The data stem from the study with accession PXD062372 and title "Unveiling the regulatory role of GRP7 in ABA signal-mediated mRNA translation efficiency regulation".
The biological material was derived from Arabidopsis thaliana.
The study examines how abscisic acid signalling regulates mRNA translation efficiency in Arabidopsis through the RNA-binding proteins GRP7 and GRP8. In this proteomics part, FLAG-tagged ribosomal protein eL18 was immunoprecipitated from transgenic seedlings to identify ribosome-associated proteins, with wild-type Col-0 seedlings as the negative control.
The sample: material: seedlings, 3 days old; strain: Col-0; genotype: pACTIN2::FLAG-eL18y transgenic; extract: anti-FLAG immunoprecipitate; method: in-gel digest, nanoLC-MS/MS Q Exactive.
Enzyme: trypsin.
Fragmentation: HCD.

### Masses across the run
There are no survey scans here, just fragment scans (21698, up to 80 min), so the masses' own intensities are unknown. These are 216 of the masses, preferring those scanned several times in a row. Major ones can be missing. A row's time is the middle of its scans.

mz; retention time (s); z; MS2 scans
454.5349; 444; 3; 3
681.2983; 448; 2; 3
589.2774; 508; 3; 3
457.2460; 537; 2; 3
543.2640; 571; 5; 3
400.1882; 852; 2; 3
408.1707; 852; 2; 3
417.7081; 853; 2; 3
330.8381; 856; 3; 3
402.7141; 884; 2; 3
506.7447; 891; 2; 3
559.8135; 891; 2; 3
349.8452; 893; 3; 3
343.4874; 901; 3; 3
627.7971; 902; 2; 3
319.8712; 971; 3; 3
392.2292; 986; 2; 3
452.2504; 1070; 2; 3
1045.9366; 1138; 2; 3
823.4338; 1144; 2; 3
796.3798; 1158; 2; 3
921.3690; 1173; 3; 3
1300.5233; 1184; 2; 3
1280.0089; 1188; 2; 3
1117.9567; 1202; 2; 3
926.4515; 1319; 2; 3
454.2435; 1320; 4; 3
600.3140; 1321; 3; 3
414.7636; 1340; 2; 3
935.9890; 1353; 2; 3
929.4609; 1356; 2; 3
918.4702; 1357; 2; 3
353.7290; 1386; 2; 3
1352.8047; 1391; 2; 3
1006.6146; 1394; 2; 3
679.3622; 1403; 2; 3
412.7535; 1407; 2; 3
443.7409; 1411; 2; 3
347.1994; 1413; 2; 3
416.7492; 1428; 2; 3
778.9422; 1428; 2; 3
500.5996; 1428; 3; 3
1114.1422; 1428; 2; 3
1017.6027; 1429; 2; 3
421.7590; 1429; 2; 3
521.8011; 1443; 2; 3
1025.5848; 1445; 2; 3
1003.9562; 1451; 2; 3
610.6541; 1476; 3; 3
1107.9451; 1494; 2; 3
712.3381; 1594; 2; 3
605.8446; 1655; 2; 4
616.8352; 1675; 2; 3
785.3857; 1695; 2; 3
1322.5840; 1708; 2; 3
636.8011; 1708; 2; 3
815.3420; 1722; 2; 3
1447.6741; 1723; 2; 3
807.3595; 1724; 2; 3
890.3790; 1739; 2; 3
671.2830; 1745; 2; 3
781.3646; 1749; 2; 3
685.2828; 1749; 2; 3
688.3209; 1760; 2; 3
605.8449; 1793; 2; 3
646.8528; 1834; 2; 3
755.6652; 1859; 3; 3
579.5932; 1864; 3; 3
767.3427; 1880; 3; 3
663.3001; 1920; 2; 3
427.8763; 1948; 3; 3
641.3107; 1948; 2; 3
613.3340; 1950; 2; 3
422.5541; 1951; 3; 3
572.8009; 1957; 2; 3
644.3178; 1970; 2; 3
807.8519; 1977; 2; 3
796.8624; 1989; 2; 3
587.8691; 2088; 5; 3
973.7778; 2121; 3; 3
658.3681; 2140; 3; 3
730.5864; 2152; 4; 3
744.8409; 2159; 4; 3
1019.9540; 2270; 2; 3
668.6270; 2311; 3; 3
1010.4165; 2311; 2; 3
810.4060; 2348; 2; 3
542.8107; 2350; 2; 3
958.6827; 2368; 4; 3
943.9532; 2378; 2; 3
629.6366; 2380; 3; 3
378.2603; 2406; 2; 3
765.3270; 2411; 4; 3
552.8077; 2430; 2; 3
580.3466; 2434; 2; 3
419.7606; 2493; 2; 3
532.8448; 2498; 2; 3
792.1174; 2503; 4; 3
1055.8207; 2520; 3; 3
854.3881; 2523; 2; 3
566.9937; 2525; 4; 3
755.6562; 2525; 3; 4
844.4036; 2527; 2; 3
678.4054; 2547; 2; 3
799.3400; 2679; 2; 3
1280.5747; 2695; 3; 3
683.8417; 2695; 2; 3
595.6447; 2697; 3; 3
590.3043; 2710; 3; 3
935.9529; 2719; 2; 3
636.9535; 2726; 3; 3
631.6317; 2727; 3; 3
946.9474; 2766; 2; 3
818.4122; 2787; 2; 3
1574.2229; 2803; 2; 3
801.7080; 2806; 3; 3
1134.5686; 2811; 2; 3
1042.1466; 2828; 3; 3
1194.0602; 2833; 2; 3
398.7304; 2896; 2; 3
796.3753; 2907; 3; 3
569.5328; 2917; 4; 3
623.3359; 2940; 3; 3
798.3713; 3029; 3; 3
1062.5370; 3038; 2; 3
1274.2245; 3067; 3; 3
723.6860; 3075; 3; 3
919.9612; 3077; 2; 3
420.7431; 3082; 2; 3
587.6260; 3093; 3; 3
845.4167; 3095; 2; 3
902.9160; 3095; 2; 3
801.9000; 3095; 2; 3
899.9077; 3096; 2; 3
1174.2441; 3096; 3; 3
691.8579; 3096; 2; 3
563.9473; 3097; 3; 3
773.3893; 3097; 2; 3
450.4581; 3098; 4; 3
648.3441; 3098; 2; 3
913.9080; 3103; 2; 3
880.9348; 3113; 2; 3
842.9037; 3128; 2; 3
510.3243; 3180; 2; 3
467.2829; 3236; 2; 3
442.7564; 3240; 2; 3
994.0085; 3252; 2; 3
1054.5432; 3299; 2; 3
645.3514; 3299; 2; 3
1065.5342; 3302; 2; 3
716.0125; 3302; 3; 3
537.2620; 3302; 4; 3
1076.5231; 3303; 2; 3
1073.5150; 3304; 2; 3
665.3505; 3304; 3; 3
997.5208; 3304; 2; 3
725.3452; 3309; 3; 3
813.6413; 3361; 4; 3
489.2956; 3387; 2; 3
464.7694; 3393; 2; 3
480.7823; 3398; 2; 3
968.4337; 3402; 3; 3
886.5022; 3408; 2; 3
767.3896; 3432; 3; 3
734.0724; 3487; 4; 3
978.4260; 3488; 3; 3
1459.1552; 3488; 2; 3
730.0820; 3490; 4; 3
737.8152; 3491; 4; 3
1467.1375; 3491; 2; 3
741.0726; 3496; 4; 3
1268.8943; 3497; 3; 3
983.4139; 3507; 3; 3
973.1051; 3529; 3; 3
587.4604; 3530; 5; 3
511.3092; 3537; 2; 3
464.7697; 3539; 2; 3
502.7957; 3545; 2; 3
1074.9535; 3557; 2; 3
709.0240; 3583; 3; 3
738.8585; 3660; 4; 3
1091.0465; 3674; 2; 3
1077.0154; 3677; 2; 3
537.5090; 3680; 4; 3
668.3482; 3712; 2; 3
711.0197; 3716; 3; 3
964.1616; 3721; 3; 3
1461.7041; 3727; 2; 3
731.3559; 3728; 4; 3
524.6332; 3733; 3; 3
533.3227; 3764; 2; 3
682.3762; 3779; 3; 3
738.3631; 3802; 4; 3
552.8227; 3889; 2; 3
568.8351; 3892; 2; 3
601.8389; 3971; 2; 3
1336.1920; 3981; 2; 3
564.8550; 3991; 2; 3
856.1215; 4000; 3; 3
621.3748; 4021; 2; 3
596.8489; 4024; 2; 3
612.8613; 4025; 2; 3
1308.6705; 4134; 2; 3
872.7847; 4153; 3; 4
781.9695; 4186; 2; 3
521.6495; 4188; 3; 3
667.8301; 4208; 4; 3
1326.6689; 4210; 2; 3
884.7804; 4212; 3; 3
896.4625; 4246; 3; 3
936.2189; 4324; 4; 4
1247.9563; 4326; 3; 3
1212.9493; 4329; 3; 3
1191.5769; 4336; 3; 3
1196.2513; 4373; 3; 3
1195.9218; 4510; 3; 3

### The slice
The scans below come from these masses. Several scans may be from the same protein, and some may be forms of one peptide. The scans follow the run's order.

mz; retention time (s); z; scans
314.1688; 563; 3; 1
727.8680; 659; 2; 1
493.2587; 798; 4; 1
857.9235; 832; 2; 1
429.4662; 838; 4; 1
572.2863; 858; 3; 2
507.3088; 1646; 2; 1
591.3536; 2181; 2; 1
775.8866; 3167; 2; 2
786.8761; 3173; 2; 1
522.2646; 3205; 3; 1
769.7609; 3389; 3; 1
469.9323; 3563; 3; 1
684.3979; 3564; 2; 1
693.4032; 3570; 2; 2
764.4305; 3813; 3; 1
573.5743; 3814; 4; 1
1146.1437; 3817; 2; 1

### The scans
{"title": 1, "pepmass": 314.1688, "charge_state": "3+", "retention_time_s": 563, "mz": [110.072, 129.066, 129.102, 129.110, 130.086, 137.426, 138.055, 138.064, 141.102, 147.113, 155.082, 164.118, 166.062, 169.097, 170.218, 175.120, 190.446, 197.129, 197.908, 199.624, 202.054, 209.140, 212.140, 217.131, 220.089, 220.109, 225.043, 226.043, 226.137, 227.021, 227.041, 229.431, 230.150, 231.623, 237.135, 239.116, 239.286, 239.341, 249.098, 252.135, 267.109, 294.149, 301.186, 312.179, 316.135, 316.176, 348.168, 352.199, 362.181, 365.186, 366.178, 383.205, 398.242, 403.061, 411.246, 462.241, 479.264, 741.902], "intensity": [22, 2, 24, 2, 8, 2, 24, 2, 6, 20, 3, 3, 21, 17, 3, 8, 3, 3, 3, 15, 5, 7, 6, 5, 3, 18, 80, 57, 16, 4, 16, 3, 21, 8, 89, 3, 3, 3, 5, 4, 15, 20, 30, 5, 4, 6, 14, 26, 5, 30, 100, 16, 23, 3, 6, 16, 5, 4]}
Proposed peptides:
1) VHEIPAM(+15.99)K (0.99)
Annotated peaks:
mz,ion
110.072,immonium H
129.102,y1-18
130.086,y1-17
147.113,y1
199.624,y4-64^2
209.140,a2
230.150,y2-64
231.623,y4^2
237.135,b2
294.149,y2
301.186,y3-64
316.135,int(PAM(+15.99))
348.168,b3-18
365.186,y3
366.178,b3
398.242,y4-64
462.241,y4
479.264,b4

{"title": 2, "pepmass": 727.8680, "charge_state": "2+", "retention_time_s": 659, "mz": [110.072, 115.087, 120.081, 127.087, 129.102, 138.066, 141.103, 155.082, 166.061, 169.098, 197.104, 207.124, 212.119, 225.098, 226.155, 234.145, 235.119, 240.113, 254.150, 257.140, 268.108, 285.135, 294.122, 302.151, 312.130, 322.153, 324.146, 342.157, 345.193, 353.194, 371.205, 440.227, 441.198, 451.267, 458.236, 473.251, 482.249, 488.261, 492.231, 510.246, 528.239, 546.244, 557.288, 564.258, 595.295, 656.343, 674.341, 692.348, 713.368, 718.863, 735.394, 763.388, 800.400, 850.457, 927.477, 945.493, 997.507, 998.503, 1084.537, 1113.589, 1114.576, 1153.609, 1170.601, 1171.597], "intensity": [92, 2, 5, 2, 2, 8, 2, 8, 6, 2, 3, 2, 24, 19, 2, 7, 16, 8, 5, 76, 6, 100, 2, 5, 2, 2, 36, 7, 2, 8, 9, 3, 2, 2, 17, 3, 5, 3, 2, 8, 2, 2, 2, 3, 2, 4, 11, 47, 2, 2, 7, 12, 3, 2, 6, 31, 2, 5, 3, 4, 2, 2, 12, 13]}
Proposed peptides:
1) HFGPAPGVPHSHSK (0.99)
Annotated peaks:
mz,ion
110.072,immonium H
120.081,immonium F
127.087,int(GP-28)
129.102,y1-18
141.103,int(PA-28)
155.082,int(GP)
169.098,int(PA)
197.104,int(HS-28)
207.124,int(PH-28)
225.098,int(HS)
234.145,y2
235.119,int(PH)
254.150,int(PGV)
257.140,a2
285.135,b2
294.122,int(SHS-18)
302.151,int(FGP)
312.130,int(SHS)
322.153,int(PHS)
324.146,b3-18
342.157,b3
353.194,y3-18
371.205,y3
440.227,y4-18
458.236,y4
473.251,y9^2
482.249,a5
488.261,int(PGVPH)
492.231,b5-18
510.246,b5
546.244,int(PHSHS)
557.288,y11^2
595.295,y5
674.341,y6-18
692.348,y6
718.863,prec-18^2
735.394,a8
763.388,b8
927.477,y9-18
945.493,y9
997.507,b10
1084.537,b11
1113.589,y11
1170.601,y12
1171.597,y12 iso1

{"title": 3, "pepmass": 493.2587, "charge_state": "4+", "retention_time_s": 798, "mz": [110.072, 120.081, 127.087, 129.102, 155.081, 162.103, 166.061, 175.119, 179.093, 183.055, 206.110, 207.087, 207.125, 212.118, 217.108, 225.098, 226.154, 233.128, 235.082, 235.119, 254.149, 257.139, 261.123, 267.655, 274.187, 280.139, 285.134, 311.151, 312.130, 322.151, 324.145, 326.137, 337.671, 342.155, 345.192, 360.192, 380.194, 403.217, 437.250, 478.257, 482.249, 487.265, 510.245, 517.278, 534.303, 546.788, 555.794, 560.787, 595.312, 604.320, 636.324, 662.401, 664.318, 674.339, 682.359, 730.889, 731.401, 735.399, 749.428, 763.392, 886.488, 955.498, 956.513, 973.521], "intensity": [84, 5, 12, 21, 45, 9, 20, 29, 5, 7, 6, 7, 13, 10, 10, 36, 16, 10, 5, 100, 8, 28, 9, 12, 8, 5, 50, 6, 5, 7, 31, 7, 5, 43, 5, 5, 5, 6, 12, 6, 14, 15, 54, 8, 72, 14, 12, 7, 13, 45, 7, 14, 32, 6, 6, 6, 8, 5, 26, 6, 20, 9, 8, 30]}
Against scan 2, this peptide measures about 515.28 Da heavier. Shared peaks include that scan's b2, b3, b5 and b8. Shifted by that mass, divided by the ion's charge: scan 2's y2 to 749.428 (y6 here), y3 to 886.488 (y7 here), y4 to 973.521 (y8 here), y9^2 to 730.889 (y13^2 here).
Proposed peptides:
1) HFGPAPGVPHSHSKPYVR (0.99)
Annotated peaks:
mz,ion
110.072,immonium H
120.081,immonium F
127.087,int(GP-28)
155.081,int(GP)
175.119,y1
207.087,int(HS-18)
207.125,int(PH-28)
225.098,int(HS)
226.154,int(KP)
233.128,int(PY-28)
235.119,int(PH)
254.149,int(PGV)
257.139,a2
261.123,int(PY)
267.655,y4^2
274.187,y2
285.134,b2
312.130,int(SHS)
322.151,int(PHS)
324.145,b3-18
342.155,b3
360.192,int(PYV)
403.217,y10^3
437.250,y3
478.257,y8-18^2
482.249,a5
487.265,y8^2
510.245,b5
517.278,y4-17
534.303,y4
546.788,y9-18^2
555.794,y9^2
595.312,y10-18^2
604.320,y10^2
636.324,a7
662.401,y5
664.318,b7
674.339,int(PHSHSK)
682.359,y12^2
730.889,y13^2
749.428,y6
763.392,b8
886.488,y7
973.521,y8

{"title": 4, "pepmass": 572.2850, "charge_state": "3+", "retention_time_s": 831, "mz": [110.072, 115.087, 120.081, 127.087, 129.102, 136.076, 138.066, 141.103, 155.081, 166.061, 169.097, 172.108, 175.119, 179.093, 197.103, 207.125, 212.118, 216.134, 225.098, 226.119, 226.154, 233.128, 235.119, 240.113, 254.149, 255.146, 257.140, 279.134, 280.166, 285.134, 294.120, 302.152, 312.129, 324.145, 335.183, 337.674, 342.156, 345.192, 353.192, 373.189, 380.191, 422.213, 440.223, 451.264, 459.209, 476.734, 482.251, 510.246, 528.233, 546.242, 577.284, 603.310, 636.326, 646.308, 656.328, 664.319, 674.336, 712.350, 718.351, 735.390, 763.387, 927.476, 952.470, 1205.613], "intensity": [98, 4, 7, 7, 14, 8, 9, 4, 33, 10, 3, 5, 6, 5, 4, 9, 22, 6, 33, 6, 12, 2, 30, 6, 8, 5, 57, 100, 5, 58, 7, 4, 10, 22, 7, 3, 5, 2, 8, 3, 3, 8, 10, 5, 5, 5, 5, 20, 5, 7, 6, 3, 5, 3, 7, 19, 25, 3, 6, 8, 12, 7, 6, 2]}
Compared with scan 3, this peptide measures about 255.17 Da lighter. Shared peaks include that scan's b2, b3, b5, b7 and b8. Shifted by that mass, divided by the ion's charge: scan 3's y4 to 279.134 (y2 here), y8 to 718.351 (y6 here), y10^2 to 476.734 (y8^2 here), y13^2 to 603.310 (y11^2 here).
Proposed peptides:
1) HFGPAPGVPHSHSKPY (0.85)
Annotated peaks:
mz,ion
110.072,immonium H
120.081,immonium F
127.087,int(GP-28)
136.076,immonium Y
141.103,int(PA-28)
155.081,int(GP)
169.097,int(PA)
197.103,int(HS-28)
207.125,int(PH-28)
216.134,int(SK)
225.098,int(HS)
226.119,int(GPA)
226.154,int(KP)
235.119,int(PH)
254.149,int(PGV)
257.140,a2
279.134,y2
285.134,b2
294.120,int(SHS-18)
302.152,int(FGP)
312.129,int(SHS)
324.145,b3-18
335.183,int(HSK-18)
342.156,b3
353.192,int(HSK)
373.189,b8-18^2
440.223,int(SHSK)
459.209,int(PHSH)
476.734,y8^2
482.251,a5
510.246,b5
546.242,int(PHSHS)
603.310,y11^2
636.326,a7
646.308,b7-18
664.319,b7
674.336,int(PHSHSK)
718.351,y6
735.390,a8
763.387,b8
952.470,y8
1205.613,y11

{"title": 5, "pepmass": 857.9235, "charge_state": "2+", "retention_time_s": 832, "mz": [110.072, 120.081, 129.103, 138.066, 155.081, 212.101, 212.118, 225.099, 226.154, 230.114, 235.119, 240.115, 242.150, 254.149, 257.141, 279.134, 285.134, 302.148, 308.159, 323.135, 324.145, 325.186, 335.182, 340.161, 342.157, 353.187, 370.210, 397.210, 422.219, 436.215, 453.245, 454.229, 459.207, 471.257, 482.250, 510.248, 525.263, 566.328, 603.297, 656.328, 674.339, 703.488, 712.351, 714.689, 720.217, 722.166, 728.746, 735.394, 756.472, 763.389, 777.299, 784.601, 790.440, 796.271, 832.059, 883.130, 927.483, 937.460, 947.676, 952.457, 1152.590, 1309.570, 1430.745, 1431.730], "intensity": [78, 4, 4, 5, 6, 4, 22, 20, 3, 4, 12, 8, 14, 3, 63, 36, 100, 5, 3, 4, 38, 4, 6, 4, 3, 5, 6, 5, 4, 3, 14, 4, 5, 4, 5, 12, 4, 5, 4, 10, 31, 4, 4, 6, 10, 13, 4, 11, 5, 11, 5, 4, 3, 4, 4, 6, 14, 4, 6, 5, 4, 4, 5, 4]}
The same neutral mass and time as scan 4, whose b2, b3, b5, b8, y2, y8 and y11^2 recur. So this is probably the same peptide, though this scan can't settle it alone.
Proposed peptides: no confident match

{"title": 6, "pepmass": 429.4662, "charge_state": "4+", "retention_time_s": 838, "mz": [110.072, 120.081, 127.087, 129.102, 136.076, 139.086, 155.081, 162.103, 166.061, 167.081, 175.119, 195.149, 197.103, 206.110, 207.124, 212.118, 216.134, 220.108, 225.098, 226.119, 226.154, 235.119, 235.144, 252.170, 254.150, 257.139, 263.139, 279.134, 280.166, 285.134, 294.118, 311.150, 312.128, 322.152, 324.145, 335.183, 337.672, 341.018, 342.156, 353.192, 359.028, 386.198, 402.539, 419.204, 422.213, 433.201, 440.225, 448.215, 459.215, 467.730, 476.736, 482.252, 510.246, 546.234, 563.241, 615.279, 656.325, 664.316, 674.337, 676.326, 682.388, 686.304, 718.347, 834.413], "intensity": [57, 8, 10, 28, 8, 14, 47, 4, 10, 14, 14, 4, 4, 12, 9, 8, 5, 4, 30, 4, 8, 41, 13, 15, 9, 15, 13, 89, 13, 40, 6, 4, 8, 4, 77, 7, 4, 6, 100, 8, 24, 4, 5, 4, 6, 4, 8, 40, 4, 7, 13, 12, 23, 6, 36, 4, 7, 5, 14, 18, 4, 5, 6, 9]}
Same neutral mass as scan 4, at another charge and at about the same time. Recurring here: that scan's b2, b3, b5, b7, y2, y6 and y8^2.
Proposed peptides:
1) HFGPAPGVPHSHSKPY (0.99)
Annotated peaks:
mz,ion
110.072,immonium H
120.081,immonium F
127.087,int(GP-28)
136.076,immonium Y
155.081,int(GP)
197.103,int(HS-28)
207.124,int(PH-28)
216.134,int(SK)
220.108,b4^2
225.098,int(HS)
226.119,int(GPA)
226.154,int(KP)
235.119,int(PH)
254.150,int(PGV)
257.139,a2
279.134,y2
285.134,b2
294.118,int(SHS-18)
312.128,int(SHS)
322.152,int(PHS)
324.145,b3-18
335.183,int(HSK-18)
342.156,b3
353.192,int(HSK)
402.539,y11^3
419.204,y7-18^2
440.225,int(SHSK)
467.730,y8-18^2
476.736,y8^2
482.252,a5
510.246,b5
664.316,b7
674.337,int(PHSHSK)
718.347,y6

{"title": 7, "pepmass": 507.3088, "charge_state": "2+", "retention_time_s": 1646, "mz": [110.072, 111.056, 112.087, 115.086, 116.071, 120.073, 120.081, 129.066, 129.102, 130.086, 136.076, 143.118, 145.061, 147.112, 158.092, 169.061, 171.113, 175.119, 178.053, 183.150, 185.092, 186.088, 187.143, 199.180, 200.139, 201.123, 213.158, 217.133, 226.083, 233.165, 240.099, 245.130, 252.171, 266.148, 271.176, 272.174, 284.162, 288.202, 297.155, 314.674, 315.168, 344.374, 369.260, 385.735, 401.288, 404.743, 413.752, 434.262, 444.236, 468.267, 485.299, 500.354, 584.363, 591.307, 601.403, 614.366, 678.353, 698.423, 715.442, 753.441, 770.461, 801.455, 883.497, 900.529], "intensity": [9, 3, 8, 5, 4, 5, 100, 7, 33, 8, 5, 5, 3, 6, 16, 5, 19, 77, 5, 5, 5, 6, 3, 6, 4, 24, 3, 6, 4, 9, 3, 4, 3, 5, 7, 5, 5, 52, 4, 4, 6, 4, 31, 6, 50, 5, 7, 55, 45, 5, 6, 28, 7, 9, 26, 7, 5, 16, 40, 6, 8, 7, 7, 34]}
Proposed peptides:
1) LGQNTVLLR (0.99)
Annotated peaks:
mz,ion
112.087,immonium R-17
143.118,a2
158.092,y1-17
171.113,b2
175.119,y1
186.088,int(GQ)
201.123,int(TV)
213.158,int(VL)
271.176,a3
288.202,y2
297.155,int(NTV-18)
315.168,int(NTV)
401.288,y3
500.354,y4
601.403,y5
698.423,y6-17
715.442,y6
883.497,y8-17
900.529,y8

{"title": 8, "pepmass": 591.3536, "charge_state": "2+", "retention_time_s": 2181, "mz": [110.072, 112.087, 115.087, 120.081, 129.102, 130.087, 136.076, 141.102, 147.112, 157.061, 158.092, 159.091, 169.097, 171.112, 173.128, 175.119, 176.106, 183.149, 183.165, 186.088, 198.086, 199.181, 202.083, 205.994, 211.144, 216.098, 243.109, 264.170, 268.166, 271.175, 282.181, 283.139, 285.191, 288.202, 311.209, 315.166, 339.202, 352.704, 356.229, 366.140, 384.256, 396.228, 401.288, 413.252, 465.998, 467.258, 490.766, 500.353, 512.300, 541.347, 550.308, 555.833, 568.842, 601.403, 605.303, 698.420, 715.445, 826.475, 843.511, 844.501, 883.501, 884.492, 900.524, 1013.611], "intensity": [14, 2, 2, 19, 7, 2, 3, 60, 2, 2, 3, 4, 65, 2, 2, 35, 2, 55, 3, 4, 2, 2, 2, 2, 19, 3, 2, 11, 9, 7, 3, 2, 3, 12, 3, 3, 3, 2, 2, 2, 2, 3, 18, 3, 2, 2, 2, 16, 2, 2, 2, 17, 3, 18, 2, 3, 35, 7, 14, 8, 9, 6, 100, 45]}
Compared with scan 7, this peptide measures about 168.09 Da heavier. Shared peaks include that scan's y1, y2, y3, y4, y5, y6 and y8. Moved by the same mass: scan 7's b2 to 339.202 (b4 here).
Proposed peptides:
1) APLGQNTVLLR (0.99)
Annotated peaks:
mz,ion
112.087,immonium R-17
141.102,a2
158.092,y1-17
169.097,b2
171.112,int(LG)
175.119,y1
183.149,int(PL-28)
186.088,int(GQ)
198.086,int(NT-18)
211.144,int(PL)
216.098,int(NT)
243.109,int(QN)
264.170,b3-18
268.166,int(PLG)
271.175,y2-17
282.181,b3
288.202,y2
311.209,a4
315.166,int(NTV)
339.202,b4
384.256,y3-17
401.288,y3
413.252,y7-18^2
467.258,b5
500.353,y4
555.833,y10^2
601.403,y5
698.420,y6-17
715.445,y6
826.475,y7-17
843.511,y7
883.501,y8-17
900.524,y8
1013.611,y9

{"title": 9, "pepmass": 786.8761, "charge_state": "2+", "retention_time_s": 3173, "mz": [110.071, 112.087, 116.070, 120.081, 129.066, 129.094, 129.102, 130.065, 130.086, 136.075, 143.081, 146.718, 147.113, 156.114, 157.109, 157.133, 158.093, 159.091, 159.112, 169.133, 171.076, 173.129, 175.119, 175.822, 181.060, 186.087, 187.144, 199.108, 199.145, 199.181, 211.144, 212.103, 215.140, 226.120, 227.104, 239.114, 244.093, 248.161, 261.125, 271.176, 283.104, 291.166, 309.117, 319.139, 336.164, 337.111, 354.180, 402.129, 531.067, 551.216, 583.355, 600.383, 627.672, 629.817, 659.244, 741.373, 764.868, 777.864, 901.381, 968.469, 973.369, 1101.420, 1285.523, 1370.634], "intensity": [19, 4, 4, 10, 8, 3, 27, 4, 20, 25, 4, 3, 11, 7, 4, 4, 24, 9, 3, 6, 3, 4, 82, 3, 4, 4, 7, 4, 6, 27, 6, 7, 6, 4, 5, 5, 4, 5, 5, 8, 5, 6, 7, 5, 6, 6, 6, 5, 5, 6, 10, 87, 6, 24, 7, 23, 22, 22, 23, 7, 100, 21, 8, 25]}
Proposed peptides: unidentified

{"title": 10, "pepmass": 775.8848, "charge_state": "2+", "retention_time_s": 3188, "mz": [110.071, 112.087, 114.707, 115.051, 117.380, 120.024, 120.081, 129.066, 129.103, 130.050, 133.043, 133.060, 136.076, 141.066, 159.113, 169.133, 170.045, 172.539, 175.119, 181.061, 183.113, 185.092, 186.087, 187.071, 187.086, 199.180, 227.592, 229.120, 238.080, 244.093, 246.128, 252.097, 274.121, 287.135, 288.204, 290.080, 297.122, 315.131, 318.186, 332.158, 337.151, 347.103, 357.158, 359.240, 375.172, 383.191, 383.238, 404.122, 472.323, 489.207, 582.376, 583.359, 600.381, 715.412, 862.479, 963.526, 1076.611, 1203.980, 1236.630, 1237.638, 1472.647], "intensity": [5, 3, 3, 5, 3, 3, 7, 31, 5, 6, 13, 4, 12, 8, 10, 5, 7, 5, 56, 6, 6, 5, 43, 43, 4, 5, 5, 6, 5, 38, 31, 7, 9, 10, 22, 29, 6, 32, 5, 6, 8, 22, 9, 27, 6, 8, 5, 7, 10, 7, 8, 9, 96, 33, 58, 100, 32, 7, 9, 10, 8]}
Proposed peptides:
1) AGGEC(+57.02)LTFDQLALR (0.99)
Annotated peaks:
mz,ion
112.087,immonium R-17
115.051,int(GG)
120.081,immonium F
129.066,b2
133.043,immonium C(cam)
175.119,y1
186.087,b3
187.071,int(GE)
244.093,int(DQ)
246.128,int(C(+57.02)L-28)
274.121,int(C(+57.02)L)
287.135,a4
288.204,y2
290.080,int(EC(+57.02))
297.122,b4-18
315.131,b4
347.103,int(GEC(+57.02))
357.158,int(C(+57.02)LT-18)
359.240,y3
375.172,int(C(+57.02)LT)
404.122,int(GGEC(+57.02))
472.323,y4
583.359,y5-17
600.381,y5
715.412,y6
862.479,y7
963.526,y8
1076.611,y9
1236.630,y10
1237.638,y10 iso1

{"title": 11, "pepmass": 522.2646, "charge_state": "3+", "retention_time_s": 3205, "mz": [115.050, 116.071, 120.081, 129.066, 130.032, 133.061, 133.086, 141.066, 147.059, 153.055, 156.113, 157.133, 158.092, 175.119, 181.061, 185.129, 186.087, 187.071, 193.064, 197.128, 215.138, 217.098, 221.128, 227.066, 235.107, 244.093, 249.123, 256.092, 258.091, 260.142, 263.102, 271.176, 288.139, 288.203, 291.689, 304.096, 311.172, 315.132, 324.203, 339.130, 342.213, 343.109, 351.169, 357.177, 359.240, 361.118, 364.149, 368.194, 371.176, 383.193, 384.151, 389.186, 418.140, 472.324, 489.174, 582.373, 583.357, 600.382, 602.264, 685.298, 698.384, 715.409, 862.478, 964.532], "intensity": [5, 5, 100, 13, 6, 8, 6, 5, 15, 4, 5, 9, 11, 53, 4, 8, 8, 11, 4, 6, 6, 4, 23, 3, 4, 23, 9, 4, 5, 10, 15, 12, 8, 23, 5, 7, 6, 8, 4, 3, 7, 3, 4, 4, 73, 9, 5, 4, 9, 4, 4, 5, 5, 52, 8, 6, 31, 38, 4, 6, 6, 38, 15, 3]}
Relative to scan 10, the neutral mass is about 14.02 Da heavier. The peaks in common include scan 10's b4, y1, y2, y3, y4, y5, y6 and y7.
Proposed peptides:
1) AGGEC(+71.04)LTFDQLALR (0.70)
Annotated peaks:
mz,ion
115.050,int(GG)
120.081,immonium F
129.066,b2
157.133,int(LA-28)
158.092,a3
175.119,y1
185.129,int(LA)
186.087,b3
187.071,int(GE)
197.128,int(LT-18)
215.138,int(LT)
221.128,int(TF-28)
235.107,int(FD-28)
244.093,int(DQ)
249.123,int(TF)
260.142,int(C(+71.04)L-28)
263.102,int(FD)
271.176,y2-17
288.139,int(C(+71.04)L)
288.203,y2
304.096,int(EC(+71.04))
315.132,b4
342.213,y3-17
343.109,int(GEC(+71.04)-18)
357.177,int(DQL)
359.240,y3
361.118,int(GEC(+71.04))
364.149,int(TFD)
371.176,int(C(+71.04)LT-18)
389.186,int(C(+71.04)LT)
418.140,int(GGEC(+71.04))
472.324,y4
489.174,b5
583.357,y5-17
600.382,y5
602.264,b6
685.298,b7-18
698.384,y6-17
715.409,y6
862.478,y7

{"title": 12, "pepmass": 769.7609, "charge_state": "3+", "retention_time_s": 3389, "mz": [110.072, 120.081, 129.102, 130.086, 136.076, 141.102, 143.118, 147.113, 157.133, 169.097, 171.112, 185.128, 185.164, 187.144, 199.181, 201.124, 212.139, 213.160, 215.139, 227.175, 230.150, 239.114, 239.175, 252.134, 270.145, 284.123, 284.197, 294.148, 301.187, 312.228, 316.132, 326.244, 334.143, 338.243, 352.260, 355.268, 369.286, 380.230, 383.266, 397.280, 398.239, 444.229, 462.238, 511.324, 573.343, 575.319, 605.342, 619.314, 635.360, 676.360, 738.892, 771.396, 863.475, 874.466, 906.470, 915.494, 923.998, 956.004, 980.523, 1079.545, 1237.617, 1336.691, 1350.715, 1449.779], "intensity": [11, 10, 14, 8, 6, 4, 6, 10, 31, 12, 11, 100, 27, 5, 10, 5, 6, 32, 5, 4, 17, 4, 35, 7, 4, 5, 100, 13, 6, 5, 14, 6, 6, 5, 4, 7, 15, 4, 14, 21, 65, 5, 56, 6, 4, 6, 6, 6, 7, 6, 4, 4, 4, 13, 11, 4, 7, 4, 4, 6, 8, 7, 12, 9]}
Compared with scan 1, the neutral mass is about 1366.78 Da heavier. Shared peaks include scan 1's y1, y2 and y4.
Proposed peptides:
1) IAVLVGTITDDLRVHEIPAM(+15.99)K (0.90)
Annotated peaks:
mz,ion
110.072,immonium H
129.102,y1-18
130.086,y1-17
141.102,int(PA-28)
143.118,int(AV-28)
147.113,y1
157.133,a2
169.097,int(PA)
171.112,int(AV)
185.128,b2
185.164,int(VL-28)
187.144,int(TI-28)
213.160,int(VL)
215.139,int(TI)
230.150,y2-64
284.197,b3
294.148,y2
301.187,y3-64
312.228,int(VLV)
316.132,int(PAM(+15.99))
369.286,a4
383.266,int(AVLV)
397.280,b4
398.239,y4-64
444.229,y4-18
462.238,y4
511.324,y5-64
573.343,y10-64^2
575.319,y5
605.342,y10^2
874.466,y16-64^2
906.470,y16^2
923.998,y17-64^2
956.004,y17^2

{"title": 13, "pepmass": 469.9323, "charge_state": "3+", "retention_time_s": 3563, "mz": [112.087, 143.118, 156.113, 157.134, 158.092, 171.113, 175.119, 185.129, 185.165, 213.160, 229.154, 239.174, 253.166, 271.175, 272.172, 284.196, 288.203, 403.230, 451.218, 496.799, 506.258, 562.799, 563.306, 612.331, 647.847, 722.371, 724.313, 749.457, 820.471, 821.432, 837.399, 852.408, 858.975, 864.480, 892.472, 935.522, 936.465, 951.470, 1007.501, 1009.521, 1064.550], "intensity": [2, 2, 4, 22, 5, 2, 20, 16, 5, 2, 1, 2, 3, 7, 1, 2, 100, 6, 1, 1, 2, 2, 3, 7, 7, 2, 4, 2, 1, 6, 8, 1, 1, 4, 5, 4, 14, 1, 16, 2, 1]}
Compared with scan 12, the neutral mass is about 899.49 Da lighter. Shared peaks include scan 12's b2 and b3. Moved by the same mass, divided by the ion's charge: that scan's y17^2 to 506.258 (y9^2 here).
Proposed peptides:
1) IAVLVGTITDDLR with a sodium ion in place of a proton (+21.982 Da); the site is not settled (0.90)
Annotated peaks:
mz,ion
112.087,immonium R-17
143.118,int(AV-28)
157.134,a2
158.092,y1-17
171.113,int(AV)
175.119,y1
185.129,b2
185.165,int(VL-28)
213.160,int(VL)
271.175,y2-17
284.196,b3
288.203,y2
403.230,y3
506.258,y9^2
562.799,y10^2
612.331,y11^2
647.847,y12^2

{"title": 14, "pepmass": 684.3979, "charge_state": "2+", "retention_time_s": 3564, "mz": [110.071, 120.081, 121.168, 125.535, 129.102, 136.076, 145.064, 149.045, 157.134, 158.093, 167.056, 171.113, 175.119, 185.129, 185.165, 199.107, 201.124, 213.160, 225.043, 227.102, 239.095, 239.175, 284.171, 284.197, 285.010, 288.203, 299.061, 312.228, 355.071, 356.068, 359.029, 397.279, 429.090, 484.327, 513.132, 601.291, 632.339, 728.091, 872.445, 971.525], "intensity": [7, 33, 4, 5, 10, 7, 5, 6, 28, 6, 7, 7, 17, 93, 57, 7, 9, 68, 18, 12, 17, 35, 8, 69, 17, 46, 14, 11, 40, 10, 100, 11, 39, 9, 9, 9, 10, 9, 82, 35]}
Proposed peptides:
1) IAVLVGTIT(-18.01)DDLR (0.35)
2) IAVLVGTITD(-18.01)DLR (0.25)
3) IAVLVGTITDD(-18.01)LR (0.25)
4) IAVLVGT(-18.01)ITDDLR (0.05)
The fragments leave the site open.
Annotated peaks (top candidate):
mz,ion
157.134,a2
158.093,y1-17
171.113,int(AV)
175.119,y1
185.129,b2
185.165,int(VL-28)
213.160,int(VL)
284.197,b3
288.203,y2
312.228,int(VLV)
397.279,b4
601.291,y5
872.445,y8
971.525,y9

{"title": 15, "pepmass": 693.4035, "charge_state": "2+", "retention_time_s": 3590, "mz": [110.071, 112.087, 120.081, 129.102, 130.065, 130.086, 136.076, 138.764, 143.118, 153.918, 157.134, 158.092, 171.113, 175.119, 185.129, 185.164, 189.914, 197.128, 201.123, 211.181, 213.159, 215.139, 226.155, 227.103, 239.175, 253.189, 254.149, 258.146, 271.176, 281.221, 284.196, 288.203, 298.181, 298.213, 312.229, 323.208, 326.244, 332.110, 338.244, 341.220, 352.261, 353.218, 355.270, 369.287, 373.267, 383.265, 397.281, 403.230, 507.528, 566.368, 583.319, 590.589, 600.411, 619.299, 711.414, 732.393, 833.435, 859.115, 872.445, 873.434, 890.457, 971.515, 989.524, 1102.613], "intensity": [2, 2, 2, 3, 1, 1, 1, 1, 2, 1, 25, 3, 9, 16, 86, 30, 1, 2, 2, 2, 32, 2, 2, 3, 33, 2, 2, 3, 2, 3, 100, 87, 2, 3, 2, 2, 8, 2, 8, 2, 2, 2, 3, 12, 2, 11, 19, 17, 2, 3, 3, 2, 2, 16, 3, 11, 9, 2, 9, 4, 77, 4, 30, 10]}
Relative to scan 13, this peptide measures about 21.98 Da lighter. Shared peaks include that scan's b2, b3, y1, y2 and y3.
Proposed peptides:
1) IAVLVGTITDDLR (0.99)
Annotated peaks:
mz,ion
112.087,immonium R-17
143.118,int(AV-28)
157.134,a2
158.092,y1-17
171.113,int(AV)
175.119,y1
185.129,b2
185.164,int(VL-28)
197.128,int(TI-18)
213.159,int(VL)
215.139,int(TI)
258.146,int(VGT)
271.176,y2-17
284.196,b3
288.203,y2
312.229,int(VLV)
332.110,int(TDD)
369.287,a4
383.265,int(AVLV)
397.281,b4
403.230,y3
619.299,y5
732.393,y6
833.435,y7
872.445,y8-18
873.434,y8-17
890.457,y8
971.515,y9-18
989.524,y9
1102.613,y10

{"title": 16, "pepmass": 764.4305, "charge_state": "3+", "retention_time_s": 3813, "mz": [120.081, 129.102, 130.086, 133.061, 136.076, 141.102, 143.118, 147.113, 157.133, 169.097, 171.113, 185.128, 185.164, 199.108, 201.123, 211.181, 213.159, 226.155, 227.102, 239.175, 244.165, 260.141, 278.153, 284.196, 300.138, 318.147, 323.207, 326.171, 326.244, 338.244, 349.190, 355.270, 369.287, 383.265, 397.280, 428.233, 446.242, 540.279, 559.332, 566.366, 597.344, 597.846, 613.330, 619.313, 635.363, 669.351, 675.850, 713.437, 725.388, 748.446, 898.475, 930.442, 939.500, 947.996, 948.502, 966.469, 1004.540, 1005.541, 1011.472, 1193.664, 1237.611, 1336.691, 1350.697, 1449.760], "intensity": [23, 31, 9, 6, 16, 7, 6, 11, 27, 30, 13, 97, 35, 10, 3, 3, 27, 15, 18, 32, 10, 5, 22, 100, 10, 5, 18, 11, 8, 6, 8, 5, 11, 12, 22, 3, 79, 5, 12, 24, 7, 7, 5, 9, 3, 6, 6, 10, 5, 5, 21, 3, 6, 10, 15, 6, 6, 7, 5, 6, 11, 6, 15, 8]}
Against scan 12, this peptide measures about 15.99 Da lighter. Shared peaks include that scan's b2, b3, b4 and y1. Moved by the same mass, divided by the ion's charge: scan 12's y2 to 278.153, y4 to 446.242, y5 to 559.332, y10^2 to 597.344, y16^2 to 898.475.
Proposed peptides:
1) IAVLVGTITDDLRVHEIPAMK (0.99)
Annotated peaks:
mz,ion
129.102,y1-18
130.086,y1-17
141.102,int(PA-28)
143.118,int(AV-28)
147.113,y1
157.133,a2
169.097,int(PA)
171.113,int(AV)
185.128,b2
185.164,int(VL-28)
213.159,int(VL)
260.141,y2-18
278.153,y2
284.196,b3
300.138,int(PAM)
349.190,y3
369.287,a4
383.265,int(AVLV)
397.280,b4
428.233,y4-18
446.242,y4
559.332,y5
597.344,y10^2
597.846,y10^2 iso1
898.475,y16^2
947.996,y17^2
948.502,y17^2 iso1
1004.540,y18^2

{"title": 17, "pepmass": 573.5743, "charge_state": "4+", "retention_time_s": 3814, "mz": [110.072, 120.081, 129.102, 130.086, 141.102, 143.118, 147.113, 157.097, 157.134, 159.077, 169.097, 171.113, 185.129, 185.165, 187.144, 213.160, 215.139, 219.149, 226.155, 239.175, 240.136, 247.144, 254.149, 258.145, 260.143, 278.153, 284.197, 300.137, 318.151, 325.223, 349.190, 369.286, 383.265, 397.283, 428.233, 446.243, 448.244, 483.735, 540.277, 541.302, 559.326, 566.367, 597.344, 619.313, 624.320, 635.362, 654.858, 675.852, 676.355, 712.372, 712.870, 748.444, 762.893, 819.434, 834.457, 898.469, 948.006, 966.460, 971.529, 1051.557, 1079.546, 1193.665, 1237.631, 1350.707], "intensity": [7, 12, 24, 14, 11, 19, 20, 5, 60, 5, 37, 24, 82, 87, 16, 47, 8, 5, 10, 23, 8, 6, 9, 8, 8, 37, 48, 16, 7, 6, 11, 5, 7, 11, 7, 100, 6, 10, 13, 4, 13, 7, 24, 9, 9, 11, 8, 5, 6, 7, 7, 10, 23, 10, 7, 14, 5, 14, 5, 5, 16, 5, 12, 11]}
The same neutral mass as scan 16, at another charge and at about the same time. Shared peaks include that scan's y1, y2, y3, y4, y5, y10^2, y16^2 and y17^2.
Proposed peptides:
1) IAVLVGTITDDLRVHEIPAMK (0.99)
Annotated peaks:
mz,ion
110.072,immonium H
129.102,y1-18
130.086,y1-17
141.102,int(PA-28)
143.118,int(AV-28)
147.113,y1
157.097,int(VG)
157.134,a2
159.077,int(GT)
169.097,int(PA)
171.113,int(AV)
185.129,b2
185.165,int(VL-28)
187.144,int(TI-28)
213.160,int(VL)
215.139,int(TI)
240.136,int(VGT-18)
258.145,int(VGT)
260.143,y2-18
278.153,y2
284.197,b3
300.137,int(PAM)
349.190,y3
369.286,a4
383.265,int(AVLV)
397.283,b4
428.233,y4-18
446.243,y4
559.326,y5
597.344,y10^2
654.858,y11^2
712.372,y12^2
712.870,y12^2 iso1
762.893,y13^2
819.434,y14^2
898.469,y16^2
948.006,y17^2

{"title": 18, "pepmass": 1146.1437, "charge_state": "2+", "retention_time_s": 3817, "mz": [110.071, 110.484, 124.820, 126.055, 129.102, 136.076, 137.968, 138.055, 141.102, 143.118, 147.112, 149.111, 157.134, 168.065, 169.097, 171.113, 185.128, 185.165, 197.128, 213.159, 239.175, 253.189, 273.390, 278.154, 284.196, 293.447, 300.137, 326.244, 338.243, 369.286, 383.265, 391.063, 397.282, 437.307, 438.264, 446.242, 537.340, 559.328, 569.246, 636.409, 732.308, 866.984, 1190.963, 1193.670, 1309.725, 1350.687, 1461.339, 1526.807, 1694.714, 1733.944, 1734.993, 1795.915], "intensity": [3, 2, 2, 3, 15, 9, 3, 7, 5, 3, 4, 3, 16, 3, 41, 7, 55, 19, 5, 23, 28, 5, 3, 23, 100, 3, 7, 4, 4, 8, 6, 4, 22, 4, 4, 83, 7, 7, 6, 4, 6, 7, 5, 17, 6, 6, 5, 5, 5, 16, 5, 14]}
Same neutral mass as scan 16, in a different charge state and at about the same time. Shared peaks include scan 16's b2, b3, b4, y1, y2, y4 and y5.
Proposed peptides:
1) IAVLVGTITDDLRVHEIPAMK (0.90)
Annotated peaks:
mz,ion
110.071,immonium H
129.102,y1-18
141.102,int(PA-28)
143.118,int(AV-28)
147.112,y1
157.134,a2
169.097,int(PA)
171.113,int(AV)
185.128,b2
185.165,int(VL-28)
213.159,int(VL)
278.154,y2
284.196,b3
300.137,int(PAM)
369.286,a4
383.265,int(AVLV)
397.282,b4
446.242,y4
559.328,y5
636.409,b7-18
866.984,b16^2
1193.670,y10
1795.915,y16

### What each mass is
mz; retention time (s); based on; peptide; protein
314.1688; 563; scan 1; VHEIPAM(+15.99)K; RPL18B (or a close relative)
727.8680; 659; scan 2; HFGPAPGVPHSHSK; RPL18B
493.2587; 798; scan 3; HFGPAPGVPHSHSKPYVR; RPL18B
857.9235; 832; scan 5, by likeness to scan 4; HFGPAPGVPHSHSKPY; RPL18B
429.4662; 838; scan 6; HFGPAPGVPHSHSKPY; RPL18B
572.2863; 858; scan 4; HFGPAPGVPHSHSKPY; RPL18B
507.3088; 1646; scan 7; LGQNTVLLR; RPL18B (or a close relative)
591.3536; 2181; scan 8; APLGQNTVLLR; RPL18B (or a close relative)
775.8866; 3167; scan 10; AGGEC(+57.02)LTFDQLALR; RPL18B (or a close relative)
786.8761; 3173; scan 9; unassigned; -
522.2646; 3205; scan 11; AGGEC(+71.04)LTFDQLALR (uncertain); RPL18B (or a close relative), if the peptide is right
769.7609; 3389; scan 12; IAVLVGTITDDLRVHEIPAM(+15.99)K; RPL18B (or a close relative)
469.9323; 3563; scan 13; IAVLVGTITDDLR + a sodium ion in place of a proton (+21.982 Da) (site open); RPL18B (or a close relative)
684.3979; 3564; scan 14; IAVLVGTIT(-18.01)DDLR (site uncertain); RPL18B (or a close relative)
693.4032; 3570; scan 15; IAVLVGTITDDLR; RPL18B (or a close relative)
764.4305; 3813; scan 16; IAVLVGTITDDLRVHEIPAMK; RPL18B (or a close relative)
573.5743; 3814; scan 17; IAVLVGTITDDLRVHEIPAMK; RPL18B (or a close relative)
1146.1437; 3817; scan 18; IAVLVGTITDDLRVHEIPAMK; RPL18B (or a close relative)

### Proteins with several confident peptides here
- Scans 1, 2, 3, 4, 6, 7, 8, 10, 12, 13, 14, 15, 16, 17 and 18: 9 peptides of Large ribosomal subunit protein eL18y (RPL18B, P42791). These scans cover residues 78-98, 115-139 and 150-167 of its 187 residues. 6 of the peptides could also come from a close relative. Scan 11 may belong here too.